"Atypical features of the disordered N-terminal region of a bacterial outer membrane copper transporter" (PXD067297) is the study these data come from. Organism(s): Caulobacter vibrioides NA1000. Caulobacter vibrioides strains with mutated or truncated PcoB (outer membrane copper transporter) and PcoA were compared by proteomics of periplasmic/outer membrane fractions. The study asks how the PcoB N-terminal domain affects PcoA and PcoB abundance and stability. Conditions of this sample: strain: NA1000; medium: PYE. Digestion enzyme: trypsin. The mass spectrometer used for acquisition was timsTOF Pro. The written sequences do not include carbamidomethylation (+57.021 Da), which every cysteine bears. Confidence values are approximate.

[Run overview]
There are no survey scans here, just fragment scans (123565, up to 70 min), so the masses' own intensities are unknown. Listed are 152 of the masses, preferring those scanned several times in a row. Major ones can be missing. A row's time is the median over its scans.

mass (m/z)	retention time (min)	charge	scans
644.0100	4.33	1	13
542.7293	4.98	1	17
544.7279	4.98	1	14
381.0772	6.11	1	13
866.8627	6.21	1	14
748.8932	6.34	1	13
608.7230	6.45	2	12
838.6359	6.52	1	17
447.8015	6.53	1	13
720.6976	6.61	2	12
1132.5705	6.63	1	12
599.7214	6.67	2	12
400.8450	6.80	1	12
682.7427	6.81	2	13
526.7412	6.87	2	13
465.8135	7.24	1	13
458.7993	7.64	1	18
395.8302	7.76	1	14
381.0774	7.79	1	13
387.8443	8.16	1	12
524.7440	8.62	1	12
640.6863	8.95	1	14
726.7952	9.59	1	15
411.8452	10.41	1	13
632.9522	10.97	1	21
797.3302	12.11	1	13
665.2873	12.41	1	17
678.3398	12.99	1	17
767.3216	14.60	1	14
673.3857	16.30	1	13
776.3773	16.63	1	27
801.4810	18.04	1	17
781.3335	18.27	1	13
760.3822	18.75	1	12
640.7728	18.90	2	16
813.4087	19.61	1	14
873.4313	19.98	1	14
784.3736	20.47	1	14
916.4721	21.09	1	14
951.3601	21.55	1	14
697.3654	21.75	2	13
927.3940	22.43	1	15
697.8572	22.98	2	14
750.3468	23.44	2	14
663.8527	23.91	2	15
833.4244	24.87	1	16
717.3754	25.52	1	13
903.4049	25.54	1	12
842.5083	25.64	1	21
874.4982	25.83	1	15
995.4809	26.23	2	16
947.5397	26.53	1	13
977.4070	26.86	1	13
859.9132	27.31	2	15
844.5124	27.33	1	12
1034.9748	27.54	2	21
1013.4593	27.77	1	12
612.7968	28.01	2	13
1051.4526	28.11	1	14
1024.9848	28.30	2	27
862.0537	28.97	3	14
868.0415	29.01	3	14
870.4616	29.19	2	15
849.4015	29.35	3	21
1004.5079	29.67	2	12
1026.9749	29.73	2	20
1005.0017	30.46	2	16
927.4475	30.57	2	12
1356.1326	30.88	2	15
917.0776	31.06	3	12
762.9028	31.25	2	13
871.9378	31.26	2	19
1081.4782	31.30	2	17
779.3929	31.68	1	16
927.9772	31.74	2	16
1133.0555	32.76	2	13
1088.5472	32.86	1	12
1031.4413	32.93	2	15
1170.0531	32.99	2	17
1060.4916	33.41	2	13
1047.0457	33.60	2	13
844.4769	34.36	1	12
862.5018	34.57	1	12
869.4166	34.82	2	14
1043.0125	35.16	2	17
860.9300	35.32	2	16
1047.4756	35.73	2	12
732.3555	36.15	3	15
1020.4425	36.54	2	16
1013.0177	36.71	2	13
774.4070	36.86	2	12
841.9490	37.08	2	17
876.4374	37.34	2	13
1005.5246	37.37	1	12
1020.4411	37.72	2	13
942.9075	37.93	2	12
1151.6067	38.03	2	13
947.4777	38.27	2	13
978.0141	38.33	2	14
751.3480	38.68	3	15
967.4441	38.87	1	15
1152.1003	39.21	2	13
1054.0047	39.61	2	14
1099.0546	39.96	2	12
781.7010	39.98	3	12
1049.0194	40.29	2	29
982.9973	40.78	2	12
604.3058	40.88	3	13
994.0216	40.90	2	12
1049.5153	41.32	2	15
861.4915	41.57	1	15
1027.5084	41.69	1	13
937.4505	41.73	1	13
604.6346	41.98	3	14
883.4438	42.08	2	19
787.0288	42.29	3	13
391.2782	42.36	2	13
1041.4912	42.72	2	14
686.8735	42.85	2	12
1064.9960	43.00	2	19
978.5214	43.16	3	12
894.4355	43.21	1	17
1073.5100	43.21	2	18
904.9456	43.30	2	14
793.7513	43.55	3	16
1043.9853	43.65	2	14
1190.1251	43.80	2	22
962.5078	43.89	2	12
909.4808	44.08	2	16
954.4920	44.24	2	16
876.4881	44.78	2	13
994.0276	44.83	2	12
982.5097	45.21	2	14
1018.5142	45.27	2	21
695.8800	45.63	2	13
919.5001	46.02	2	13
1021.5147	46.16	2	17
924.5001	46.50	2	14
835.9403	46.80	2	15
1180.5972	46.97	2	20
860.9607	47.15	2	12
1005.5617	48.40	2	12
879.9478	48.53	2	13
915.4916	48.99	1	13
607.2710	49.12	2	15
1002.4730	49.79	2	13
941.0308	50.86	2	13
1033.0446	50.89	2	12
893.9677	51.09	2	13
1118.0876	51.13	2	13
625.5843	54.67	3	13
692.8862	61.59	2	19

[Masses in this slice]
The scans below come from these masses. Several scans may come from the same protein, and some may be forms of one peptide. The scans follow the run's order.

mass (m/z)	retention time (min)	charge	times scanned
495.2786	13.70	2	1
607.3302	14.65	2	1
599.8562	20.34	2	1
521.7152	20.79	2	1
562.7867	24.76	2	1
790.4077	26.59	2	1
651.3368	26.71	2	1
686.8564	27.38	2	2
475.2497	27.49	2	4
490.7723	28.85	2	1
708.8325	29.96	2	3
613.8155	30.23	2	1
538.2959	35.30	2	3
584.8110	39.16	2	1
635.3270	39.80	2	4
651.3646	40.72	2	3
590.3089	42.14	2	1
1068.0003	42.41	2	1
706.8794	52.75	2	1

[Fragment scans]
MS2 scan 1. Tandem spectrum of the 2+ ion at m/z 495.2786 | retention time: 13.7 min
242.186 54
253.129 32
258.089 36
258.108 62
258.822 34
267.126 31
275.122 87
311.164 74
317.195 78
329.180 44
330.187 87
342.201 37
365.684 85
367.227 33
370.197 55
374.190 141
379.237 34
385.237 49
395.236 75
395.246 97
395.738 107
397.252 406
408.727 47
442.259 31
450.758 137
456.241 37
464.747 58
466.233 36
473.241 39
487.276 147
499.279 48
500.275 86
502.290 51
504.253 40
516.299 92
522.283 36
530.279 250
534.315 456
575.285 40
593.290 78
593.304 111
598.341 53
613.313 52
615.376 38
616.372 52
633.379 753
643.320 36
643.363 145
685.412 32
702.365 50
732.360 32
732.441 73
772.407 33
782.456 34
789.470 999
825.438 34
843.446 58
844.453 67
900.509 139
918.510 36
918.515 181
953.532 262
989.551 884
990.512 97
Candidate sequences: {"AEGVVHHLK": "confident, 99%"}
From: UDP-N-acetylmuramoyl-L-alanyl-D-glutamate--2,6-diaminopimelate ligase (murE, Q9A595)
Peak labels: [(397.252, "y3"), (534.315, "y4"), (633.379, "y5"), (317.195, "y5^2"), (732.441, "y6"), (789.470, "y7"), (395.236, "y7^2"), (918.515, "y8"), (258.108, "b3"), (456.241, "b5"), (593.304, "b6"), (365.684, "b7^2"), (843.446, "b8"), (242.186, "y2-18"), (516.299, "y4-18"), (900.509, "y8-18"), (450.758, "y8-18^2"), (575.285, "b6-18"), (825.438, "b8-18"), (989.551, "precursor"), (275.122, "int HH"), (374.190, "int VHH"), (487.276, "int VHHL")]

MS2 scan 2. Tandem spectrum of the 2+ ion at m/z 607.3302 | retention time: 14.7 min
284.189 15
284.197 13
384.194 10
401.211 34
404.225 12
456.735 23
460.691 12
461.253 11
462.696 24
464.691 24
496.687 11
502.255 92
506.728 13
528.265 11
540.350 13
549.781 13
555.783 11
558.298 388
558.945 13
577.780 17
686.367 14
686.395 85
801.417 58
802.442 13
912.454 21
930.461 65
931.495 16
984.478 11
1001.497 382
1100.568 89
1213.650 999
Candidate sequences: {"LVAEDKPGTGAR": "confident, 99%"}
From: M14 peptidase-family protein (CCNA_01036, A0A0H3C6B8)
Peak labels: [(404.225, "y4"), (461.253, "y5"), (558.298, "y6"), (686.395, "y7"), (801.417, "y8"), (401.211, "y8^2"), (930.461, "y9"), (1001.497, "y10"), (1100.568, "y11"), (284.197, "b3"), (528.265, "b5"), (912.454, "y9-18"), (456.735, "y9-18^2"), (984.478, "y10-17"), (1213.650, "precursor")]

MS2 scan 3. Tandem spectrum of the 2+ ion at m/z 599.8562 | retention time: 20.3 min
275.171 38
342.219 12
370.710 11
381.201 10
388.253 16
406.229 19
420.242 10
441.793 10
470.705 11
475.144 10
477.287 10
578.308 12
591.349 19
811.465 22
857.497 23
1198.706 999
Candidate sequences: {"GKRPLMGAIGAK": "probable, 90%"}
From: UDP-N-acetylmuramoyl-L-alanyl-D-glutamate--2,6-diaminopimelate ligase (murE, Q9A595)
Peak labels: [(275.171, "y3"), (388.253, "y4"), (857.497, "y9"), (342.219, "b3"), (370.710, "b7^2"), (811.465, "b8"), (406.229, "b8^2"), (591.349, "precursor-17^2"), (1198.706, "precursor")]

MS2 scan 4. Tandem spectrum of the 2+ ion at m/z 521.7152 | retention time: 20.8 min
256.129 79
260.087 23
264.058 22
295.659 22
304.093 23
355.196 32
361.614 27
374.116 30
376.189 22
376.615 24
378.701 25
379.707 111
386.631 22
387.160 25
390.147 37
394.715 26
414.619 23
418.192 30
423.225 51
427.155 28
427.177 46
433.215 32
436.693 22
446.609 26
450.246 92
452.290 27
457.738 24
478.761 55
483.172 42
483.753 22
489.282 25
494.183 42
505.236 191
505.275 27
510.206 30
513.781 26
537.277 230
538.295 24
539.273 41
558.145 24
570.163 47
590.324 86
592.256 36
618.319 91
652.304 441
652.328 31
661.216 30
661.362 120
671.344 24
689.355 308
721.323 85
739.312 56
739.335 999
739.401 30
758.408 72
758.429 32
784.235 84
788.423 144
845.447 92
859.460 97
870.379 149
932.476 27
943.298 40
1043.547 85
Candidate sequences: {"DGMSDSGFAR": "confident, 99%"}
From: Inosine-uridine nucleoside N-ribohydrolase (CCNA_02005, A0A0H3C7Y5)
Peak labels: [(450.246, "y4"), (537.277, "y5"), (652.304, "y6"), (739.335, "y7"), (870.379, "y8"), (304.093, "b3"), (433.215, "y4-17"), (721.323, "y7-18"), (427.177, "y8-17^2"), (260.087, "int DSG")]
Likely interfering peptide: SPAVALSGGER [z=2] - b3 256.129, b4 355.196, y5 505.236, y6 618.319, y7 689.355, y8 788.423, y9 859.460

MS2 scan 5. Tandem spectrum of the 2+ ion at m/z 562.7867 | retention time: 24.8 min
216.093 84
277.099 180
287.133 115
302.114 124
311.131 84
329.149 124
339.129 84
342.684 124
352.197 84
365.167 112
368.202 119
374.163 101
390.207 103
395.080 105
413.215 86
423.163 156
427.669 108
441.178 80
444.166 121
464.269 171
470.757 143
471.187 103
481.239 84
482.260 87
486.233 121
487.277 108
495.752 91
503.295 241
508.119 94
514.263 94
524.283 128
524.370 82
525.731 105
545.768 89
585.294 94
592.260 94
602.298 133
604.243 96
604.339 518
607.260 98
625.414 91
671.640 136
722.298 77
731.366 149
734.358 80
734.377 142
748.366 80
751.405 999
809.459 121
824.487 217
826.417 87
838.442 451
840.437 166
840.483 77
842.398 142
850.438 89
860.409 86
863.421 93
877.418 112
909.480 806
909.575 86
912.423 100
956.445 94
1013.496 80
Candidate sequences: {"TNASFTLTNR": "confident, 99%"}
From: M14 peptidase-family protein (CCNA_01036, A0A0H3C6B8)
Peak labels: [(390.207, "y3"), (503.295, "y4"), (604.339, "y5"), (751.405, "y6"), (838.442, "y7"), (909.480, "y8"), (287.133, "b3"), (374.163, "b4"), (734.377, "y6-17")]

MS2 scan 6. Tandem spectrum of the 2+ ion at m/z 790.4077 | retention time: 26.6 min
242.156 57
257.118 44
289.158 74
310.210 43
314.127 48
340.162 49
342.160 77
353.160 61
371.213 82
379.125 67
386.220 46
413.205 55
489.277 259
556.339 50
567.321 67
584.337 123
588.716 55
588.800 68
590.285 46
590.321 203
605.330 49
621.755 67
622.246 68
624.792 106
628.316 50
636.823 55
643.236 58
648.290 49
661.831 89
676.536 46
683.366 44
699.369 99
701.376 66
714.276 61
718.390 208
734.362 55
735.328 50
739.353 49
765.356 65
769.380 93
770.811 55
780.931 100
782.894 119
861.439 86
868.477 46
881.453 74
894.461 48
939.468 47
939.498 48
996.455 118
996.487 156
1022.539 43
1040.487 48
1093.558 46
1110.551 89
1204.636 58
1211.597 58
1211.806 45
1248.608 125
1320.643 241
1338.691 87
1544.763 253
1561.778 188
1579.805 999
Candidate sequences: {"LQQTLDYQTSLNR": "confident, 99%"}
From: M14 peptidase-family protein (CCNA_01036, A0A0H3C6B8)
Peak labels: [(289.158, "y2"), (489.277, "y4"), (590.321, "y5"), (718.390, "y6"), (881.453, "y7"), (996.487, "y8"), (1338.691, "y11"), (584.337, "b5"), (699.369, "b6"), (1320.643, "y11-18"), (567.321, "b5-17"), (1579.805, "precursor")]

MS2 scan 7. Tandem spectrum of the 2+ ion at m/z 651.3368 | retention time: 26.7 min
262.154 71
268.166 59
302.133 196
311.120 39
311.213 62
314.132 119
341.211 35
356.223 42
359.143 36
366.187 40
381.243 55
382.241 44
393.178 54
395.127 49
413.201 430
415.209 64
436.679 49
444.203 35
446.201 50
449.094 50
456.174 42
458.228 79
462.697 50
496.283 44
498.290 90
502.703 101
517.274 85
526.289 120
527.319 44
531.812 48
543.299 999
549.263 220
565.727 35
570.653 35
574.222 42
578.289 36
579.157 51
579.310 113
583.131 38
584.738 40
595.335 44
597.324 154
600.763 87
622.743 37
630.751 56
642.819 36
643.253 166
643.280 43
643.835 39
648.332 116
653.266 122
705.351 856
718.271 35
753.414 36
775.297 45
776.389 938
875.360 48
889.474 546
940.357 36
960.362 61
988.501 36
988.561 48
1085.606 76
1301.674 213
Candidate sequences: {"TDPVIAGVTADSR": "confident, 99%"}
From: UDP-N-acetylmuramoyl-L-alanyl-D-glutamate--2,6-diaminopimelate ligase (murE, Q9A595)
Peak labels: [(262.154, "y2"), (549.263, "y5"), (648.332, "y6"), (705.351, "y7"), (776.389, "y8"), (889.474, "y9"), (1085.606, "y11"), (543.299, "y11^2"), (314.132, "b3"), (413.201, "b4"), (526.289, "b5"), (597.324, "b6"), (753.414, "b8"), (579.310, "b6-18"), (498.290, "a5"), (642.819, "precursor-17^2"), (1301.674, "precursor")]

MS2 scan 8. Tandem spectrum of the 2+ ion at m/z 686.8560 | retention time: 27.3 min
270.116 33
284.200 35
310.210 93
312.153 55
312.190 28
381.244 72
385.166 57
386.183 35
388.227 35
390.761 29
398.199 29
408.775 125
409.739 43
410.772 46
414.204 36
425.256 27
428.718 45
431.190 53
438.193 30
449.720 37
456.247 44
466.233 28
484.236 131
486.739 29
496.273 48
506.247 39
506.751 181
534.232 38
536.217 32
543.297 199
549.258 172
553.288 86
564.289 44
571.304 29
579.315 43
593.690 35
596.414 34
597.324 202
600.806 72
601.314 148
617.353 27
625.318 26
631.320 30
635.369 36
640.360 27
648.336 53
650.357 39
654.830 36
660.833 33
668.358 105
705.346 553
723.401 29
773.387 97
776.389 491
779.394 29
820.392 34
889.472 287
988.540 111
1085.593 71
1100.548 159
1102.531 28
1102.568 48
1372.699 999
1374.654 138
Against scan 7, this peptide measures about 71.04 Da heavier. Shared peaks include that scan's y5, y6, y7, y8, y9, y11 and y11^2. Shifted by that mass: scan 7's b3 to 385.166 (b4 here), b4 to 484.236 (b5 here), b5 to 597.324 (b6 here), b6 to 668.358 (b7 here).
Candidate sequences: {"ATDPVIAGVTADSR": "confident, 99%"}
From: UDP-N-acetylmuramoyl-L-alanyl-D-glutamate--2,6-diaminopimelate ligase (murE, Q9A595)
Peak labels: [(549.258, "y5"), (648.336, "y6"), (705.346, "y7"), (776.389, "y8"), (889.472, "y9"), (988.540, "y10"), (1085.593, "y11"), (543.297, "y11^2"), (600.806, "y12^2"), (385.166, "b4"), (484.236, "b5"), (597.324, "b6"), (668.358, "b7"), (431.190, "y4-17"), (466.233, "b5-18"), (579.315, "b6-18"), (650.357, "b7-18"), (640.360, "a7"), (1372.699, "precursor"), (310.210, "int PVI"), (312.153, "int DPV")]

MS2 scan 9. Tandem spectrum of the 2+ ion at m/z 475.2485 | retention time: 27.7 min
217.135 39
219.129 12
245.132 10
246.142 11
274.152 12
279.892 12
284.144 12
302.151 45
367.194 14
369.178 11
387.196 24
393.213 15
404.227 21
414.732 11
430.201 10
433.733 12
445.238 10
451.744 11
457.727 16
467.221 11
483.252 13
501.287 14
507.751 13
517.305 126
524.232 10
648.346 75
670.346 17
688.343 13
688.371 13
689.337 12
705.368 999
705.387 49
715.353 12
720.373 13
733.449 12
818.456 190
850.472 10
Candidate sequences: {"MIGMIQTR": "probable, 90%"}
From: Lon endopeptidase-related protein (CCNA_00108, A0A0H3C586)
Peak labels: [(404.227, "y3"), (517.305, "y4"), (648.346, "y5"), (705.368, "y6"), (818.456, "y7"), (245.132, "b2"), (302.151, "b3"), (387.196, "y3-17"), (688.343, "y6-17"), (284.144, "b3-18"), (217.135, "a2")]

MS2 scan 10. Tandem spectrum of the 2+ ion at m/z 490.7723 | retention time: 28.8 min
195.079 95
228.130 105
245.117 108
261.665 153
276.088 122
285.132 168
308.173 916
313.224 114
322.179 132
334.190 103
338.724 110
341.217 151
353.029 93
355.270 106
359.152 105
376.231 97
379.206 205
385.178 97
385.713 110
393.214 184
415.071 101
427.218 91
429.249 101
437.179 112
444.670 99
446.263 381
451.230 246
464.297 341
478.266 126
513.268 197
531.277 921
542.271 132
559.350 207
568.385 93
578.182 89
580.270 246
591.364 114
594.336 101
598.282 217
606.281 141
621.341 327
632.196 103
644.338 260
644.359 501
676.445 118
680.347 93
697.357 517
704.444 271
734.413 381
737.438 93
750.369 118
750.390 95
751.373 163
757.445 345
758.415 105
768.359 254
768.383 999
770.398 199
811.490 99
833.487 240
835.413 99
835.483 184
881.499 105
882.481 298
Candidate sequences: {"VLAVHALEE": "confident, 99%"}
From: Methyltransferase (CCNA_00554, A0A0H3C5R0)
Peak labels: [(598.282, "y5"), (697.357, "y6"), (768.383, "y7"), (591.364, "b6"), (704.444, "b7"), (833.487, "b8"), (580.270, "y5-18"), (750.369, "y7-18"), (676.445, "a7"), (308.173, "int AVH"), (379.206, "int AVHA"), (451.230, "int HALE")]

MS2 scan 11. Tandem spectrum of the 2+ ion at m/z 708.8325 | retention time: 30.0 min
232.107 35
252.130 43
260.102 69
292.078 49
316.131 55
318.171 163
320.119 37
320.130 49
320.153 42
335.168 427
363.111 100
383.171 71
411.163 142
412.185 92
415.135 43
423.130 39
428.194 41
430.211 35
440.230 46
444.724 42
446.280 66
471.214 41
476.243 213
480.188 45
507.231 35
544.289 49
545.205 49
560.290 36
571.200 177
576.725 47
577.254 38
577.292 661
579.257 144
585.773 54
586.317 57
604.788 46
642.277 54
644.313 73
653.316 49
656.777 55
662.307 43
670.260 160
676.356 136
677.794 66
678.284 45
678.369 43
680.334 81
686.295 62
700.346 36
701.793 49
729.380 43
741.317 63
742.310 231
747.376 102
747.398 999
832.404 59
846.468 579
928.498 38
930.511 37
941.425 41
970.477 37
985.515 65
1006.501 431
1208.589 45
Candidate sequences: {"(-17.03)-QPAMCVAVTGTNGK": "confident, 99%"}
From: UDP-N-acetylmuramoyl-L-alanyl-D-glutamate--2,6-diaminopimelate ligase (murE, Q9A595)
Peak labels: [(318.171, "y3"), (476.243, "y5"), (577.292, "y6"), (676.356, "y7"), (747.398, "y8"), (846.468, "y9"), (1006.501, "y10"), (1208.589, "y12"), (604.788, "y12^2"), (653.316, "y13^2"), (411.163, "b4"), (571.200, "b5"), (670.260, "b6"), (741.317, "b7"), (941.425, "b9"), (729.380, "y8-18"), (644.313, "y13-18^2"), (252.130, "a3"), (383.171, "a4"), (292.078, "int MC"), (430.211, "int CVAV")]

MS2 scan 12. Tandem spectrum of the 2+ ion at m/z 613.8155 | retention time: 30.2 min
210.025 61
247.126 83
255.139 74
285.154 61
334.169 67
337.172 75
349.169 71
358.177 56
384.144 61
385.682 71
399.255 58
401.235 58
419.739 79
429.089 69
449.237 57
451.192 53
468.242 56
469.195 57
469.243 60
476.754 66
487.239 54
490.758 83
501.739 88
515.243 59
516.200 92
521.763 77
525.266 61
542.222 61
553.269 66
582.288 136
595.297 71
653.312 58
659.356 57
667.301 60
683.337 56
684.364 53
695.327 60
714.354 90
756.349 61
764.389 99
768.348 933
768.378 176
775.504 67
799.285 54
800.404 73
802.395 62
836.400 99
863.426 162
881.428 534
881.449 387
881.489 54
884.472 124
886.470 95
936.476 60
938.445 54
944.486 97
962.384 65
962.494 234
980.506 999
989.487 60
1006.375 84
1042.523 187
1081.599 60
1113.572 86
Candidate sequences: {"TPTPAGQDLVVE": "likely, 80%"}
From: UDP-N-acetylmuramoyl-L-alanyl-D-glutamate--2,6-diaminopimelate ligase (murE, Q9A595), if the peptide is right
Peak labels: [(247.126, "y2"), (468.242, "b5"), (525.266, "b6"), (653.312, "b7"), (768.348, "b8"), (881.428, "b9"), (980.506, "b10"), (684.364, "y6-18"), (863.426, "b9-18"), (962.494, "b10-18"), (582.288, "int PAGQDL")]

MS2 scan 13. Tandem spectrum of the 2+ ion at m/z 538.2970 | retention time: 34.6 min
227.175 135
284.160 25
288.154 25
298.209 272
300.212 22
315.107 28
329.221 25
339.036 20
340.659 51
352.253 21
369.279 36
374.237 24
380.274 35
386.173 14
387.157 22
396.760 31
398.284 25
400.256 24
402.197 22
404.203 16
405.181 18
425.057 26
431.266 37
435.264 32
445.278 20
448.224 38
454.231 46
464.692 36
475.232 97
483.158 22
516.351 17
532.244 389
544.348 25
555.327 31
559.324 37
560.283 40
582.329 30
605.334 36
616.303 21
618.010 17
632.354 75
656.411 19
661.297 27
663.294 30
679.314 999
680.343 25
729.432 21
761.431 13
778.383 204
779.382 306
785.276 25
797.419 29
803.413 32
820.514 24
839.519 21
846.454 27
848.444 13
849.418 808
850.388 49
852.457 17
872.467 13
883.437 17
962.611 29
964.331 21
Candidate sequences: {"LIAVFGAGGDR": "confident, 99%"}
From: UDP-N-acetylmuramoyl-L-alanyl-D-glutamate--2,6-diaminopimelate ligase (murE, Q9A595)
Peak labels: [(475.232, "y5"), (532.244, "y6"), (679.314, "y7"), (778.383, "y8"), (849.418, "y9"), (227.175, "b2"), (298.209, "b3"), (544.348, "b5"), (729.432, "b8"), (386.173, "y4-18"), (387.157, "y4-17"), (661.297, "y7-18"), (516.351, "a5"), (431.266, "int IAVF")]

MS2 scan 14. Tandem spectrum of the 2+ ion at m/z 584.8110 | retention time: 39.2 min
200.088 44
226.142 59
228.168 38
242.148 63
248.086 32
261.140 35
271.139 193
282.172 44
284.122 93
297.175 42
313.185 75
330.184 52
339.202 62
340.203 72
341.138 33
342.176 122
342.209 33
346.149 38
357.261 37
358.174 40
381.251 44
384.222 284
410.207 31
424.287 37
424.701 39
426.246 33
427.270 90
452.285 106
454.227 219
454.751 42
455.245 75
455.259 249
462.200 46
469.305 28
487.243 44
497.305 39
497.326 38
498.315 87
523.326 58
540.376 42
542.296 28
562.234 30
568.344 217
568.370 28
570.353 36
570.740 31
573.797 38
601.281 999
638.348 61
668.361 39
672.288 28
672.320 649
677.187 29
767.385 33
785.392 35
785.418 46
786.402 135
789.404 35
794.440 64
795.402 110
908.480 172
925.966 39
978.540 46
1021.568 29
Candidate sequences: {"GAAAILAPEGGLE": "confident, 99%"}
From: UDP-N-acetylmuramoyl-L-alanyl-D-glutamate--2,6-diaminopimelate ligase (murE, Q9A595)
Peak labels: [(261.140, "y2"), (601.281, "y6"), (672.320, "y7"), (785.392, "y8"), (271.139, "b4"), (384.222, "b5"), (497.305, "b6"), (568.344, "b7"), (794.440, "b9"), (908.480, "b11"), (1021.568, "b12"), (767.385, "y8-18"), (284.122, "int PEG"), (454.227, "int PEGGL")]

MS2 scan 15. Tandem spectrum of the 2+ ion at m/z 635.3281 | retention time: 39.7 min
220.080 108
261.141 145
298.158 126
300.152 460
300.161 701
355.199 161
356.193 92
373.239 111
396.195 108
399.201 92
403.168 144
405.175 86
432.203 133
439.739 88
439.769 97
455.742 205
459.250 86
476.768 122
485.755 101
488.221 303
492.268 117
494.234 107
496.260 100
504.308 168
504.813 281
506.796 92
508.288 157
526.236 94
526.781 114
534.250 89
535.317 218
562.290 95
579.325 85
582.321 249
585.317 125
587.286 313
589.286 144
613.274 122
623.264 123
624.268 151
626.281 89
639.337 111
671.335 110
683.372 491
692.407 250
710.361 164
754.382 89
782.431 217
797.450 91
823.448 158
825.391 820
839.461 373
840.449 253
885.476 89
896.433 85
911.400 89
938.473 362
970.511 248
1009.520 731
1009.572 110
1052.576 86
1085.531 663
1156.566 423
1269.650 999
Candidate sequences: {"LADMGVTHLALE": "confident, 99%"}
From: UDP-N-acetylmuramoyl-L-alanyl-D-glutamate--2,6-diaminopimelate ligase (murE, Q9A595)
Peak labels: [(261.141, "y2"), (582.321, "y5"), (683.372, "y6"), (782.431, "y7"), (839.461, "y8"), (970.511, "y9"), (485.755, "y9^2"), (1085.531, "y10"), (1156.566, "y11"), (300.152, "b3"), (488.221, "b5"), (587.286, "b6"), (825.391, "b8"), (938.473, "b9"), (1009.520, "b10"), (496.260, "b10-18^2"), (1269.650, "precursor")]

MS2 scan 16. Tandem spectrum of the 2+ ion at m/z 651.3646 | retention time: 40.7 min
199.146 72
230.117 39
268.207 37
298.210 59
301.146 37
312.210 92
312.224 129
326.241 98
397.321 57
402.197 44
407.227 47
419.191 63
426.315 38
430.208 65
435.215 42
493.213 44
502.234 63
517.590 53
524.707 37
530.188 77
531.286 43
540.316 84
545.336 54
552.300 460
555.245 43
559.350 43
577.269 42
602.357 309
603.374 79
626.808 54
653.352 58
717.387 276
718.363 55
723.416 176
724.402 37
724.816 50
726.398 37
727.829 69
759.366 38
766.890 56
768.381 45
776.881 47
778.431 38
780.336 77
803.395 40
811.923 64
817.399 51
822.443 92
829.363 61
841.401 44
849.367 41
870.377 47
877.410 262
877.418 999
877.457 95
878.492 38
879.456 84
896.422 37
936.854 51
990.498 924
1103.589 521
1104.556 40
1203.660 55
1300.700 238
Candidate sequences: {"VVLLCDGSGLIR": "confident, 99%"}
From: Fumarylacetoacetate hydrolase family protein (xylX, A0A0H3C4T2)
Peak labels: [(545.336, "y5"), (602.357, "y6"), (717.387, "y7"), (877.418, "y8"), (990.498, "y9"), (1103.589, "y10"), (552.300, "y10^2"), (199.146, "b2"), (312.224, "b3"), (430.208, "y8-18^2"), (326.241, "int VLL"), (502.234, "int LLCD")]

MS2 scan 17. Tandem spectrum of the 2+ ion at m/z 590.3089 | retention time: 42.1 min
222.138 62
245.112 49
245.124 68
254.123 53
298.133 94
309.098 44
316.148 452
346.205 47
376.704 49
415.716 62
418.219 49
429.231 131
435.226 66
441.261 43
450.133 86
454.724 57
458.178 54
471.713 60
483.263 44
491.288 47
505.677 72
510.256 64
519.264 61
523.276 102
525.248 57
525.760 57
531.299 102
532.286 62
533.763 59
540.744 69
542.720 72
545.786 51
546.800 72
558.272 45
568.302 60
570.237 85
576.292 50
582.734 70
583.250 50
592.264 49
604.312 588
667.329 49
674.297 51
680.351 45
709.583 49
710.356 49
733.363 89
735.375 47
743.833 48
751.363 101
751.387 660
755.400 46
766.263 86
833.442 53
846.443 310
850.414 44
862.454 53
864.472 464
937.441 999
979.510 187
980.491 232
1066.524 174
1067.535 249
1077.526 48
Candidate sequences: {"LSDLFNRPFA": "confident, 99%"}
From: UDP-N-acetylmuramoyl-L-alanyl-D-glutamate--2,6-diaminopimelate ligase (murE, Q9A595)
Peak labels: [(604.312, "y5"), (751.387, "y6"), (864.472, "y7"), (979.510, "y8"), (1066.524, "y9"), (533.763, "y9^2"), (316.148, "b3"), (429.231, "b4"), (576.292, "b5"), (846.443, "b7"), (545.786, "b9^2"), (525.248, "y9-17^2"), (298.133, "b3-18"), (418.219, "int FNR"), (531.299, "int LFNR")]

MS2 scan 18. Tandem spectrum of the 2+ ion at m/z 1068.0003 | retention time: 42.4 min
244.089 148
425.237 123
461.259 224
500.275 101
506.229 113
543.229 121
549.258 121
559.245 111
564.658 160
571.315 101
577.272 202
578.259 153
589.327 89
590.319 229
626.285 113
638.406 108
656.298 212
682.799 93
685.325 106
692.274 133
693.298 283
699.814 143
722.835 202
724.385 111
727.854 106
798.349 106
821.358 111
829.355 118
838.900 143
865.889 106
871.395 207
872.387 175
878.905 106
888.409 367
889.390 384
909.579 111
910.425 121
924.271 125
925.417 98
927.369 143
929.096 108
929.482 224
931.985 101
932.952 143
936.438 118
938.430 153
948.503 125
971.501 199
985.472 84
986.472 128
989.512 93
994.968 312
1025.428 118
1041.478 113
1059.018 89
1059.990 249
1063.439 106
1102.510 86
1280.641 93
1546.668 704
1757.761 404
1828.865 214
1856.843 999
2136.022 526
Candidate sequences: {"GGEAYVDYAHTPDGLQTVLE": "probable, 90%"}
From: UDP-N-acetylmuramoyl-L-alanyl-D-glutamate--2,6-diaminopimelate ligase (murE, Q9A595)
Peak labels: [(461.259, "y4"), (589.327, "y5"), (971.501, "y9"), (1280.641, "y12"), (244.089, "b3"), (577.272, "b6"), (1063.439, "b10"), (1546.668, "b15"), (888.409, "b17^2"), (571.315, "y5-18"), (559.245, "b6-18"), (829.355, "b16-17^2"), (1757.761, "b17-18"), (1856.843, "b18-18"), (985.472, "b19-18^2")]

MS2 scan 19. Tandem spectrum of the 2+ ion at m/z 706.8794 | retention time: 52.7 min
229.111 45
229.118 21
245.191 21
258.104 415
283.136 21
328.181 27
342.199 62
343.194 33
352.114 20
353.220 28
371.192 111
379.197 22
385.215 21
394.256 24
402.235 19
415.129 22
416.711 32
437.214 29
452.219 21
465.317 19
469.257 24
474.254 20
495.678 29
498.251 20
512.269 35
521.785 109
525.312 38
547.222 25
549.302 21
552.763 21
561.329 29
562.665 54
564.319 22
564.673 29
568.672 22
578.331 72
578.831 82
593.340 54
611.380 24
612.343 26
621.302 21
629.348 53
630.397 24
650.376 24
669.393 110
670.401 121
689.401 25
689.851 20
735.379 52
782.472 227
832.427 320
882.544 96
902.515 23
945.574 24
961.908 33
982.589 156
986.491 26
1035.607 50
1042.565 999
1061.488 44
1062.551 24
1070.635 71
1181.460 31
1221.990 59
Candidate sequences: {"DAALPLPNALFDR": "possible, 60%"}
From: Methyltransferase (CCNA_00554, A0A0H3C5R0), if the peptide is right
Peak labels: [(437.214, "y3"), (735.379, "y6"), (832.427, "y7"), (416.711, "y7^2"), (1042.565, "y9"), (521.785, "y9^2"), (578.331, "y10^2"), (258.104, "b3"), (371.192, "b4"), (343.194, "a4"), (353.220, "int AALP"), (578.831, "y10^2 13C")]

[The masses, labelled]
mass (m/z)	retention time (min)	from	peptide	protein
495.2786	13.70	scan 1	AEGVVHHLK	murE
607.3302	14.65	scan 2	LVAEDKPGTGAR	M14 peptidase-family protein (A0A0H3C6B8)
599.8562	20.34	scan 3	GKRPLMGAIGAK	murE
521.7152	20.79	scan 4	DGMSDSGFAR	Inosine-uridine nucleoside N-ribohydrolase (A0A0H3C7Y5)
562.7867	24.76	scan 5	TNASFTLTNR	M14 peptidase-family protein (A0A0H3C6B8)
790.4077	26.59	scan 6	LQQTLDYQTSLNR	M14 peptidase-family protein (A0A0H3C6B8)
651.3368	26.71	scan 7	TDPVIAGVTADSR	murE
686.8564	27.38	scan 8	ATDPVIAGVTADSR	murE
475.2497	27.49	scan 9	MIGMIQTR	Lon endopeptidase-related protein (A0A0H3C586)
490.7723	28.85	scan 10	VLAVHALEE	Methyltransferase (A0A0H3C5R0)
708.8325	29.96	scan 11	(-17.03)-QPAMCVAVTGTNGK	murE
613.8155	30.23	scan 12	TPTPAGQDLVVE (uncertain)	murE, if the peptide is right
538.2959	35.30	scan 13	LIAVFGAGGDR	murE
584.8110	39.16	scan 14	GAAAILAPEGGLE	murE
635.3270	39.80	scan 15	LADMGVTHLALE	murE
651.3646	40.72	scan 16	VVLLCDGSGLIR	xylX
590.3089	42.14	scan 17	LSDLFNRPFA	murE
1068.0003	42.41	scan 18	GGEAYVDYAHTPDGLQTVLE	murE
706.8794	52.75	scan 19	DAALPLPNALFDR (uncertain)	Methyltransferase (A0A0H3C5R0), if the peptide is right

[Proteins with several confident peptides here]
- Scans 1, 3, 7, 8, 11, 13, 14, 15, 17 and 18: 10 peptides of UDP-N-acetylmuramoyl-L-alanyl-D-glutamate--2,6-diaminopimelate ligase (murE, Q9A595). These scans cover residues 5-27, 56-68, 95-108, 166-177, 284-292, 344-363, 373-383 and 386-397 of its 486 residues. Scan 12 may belong here too.
- Scans 2, 5 and 6: 3 peptides of M14 peptidase-family protein (CCNA_01036, A0A0H3C6B8). These scans cover residues 313-324, 386-398 and 613-622 of its 949 residues.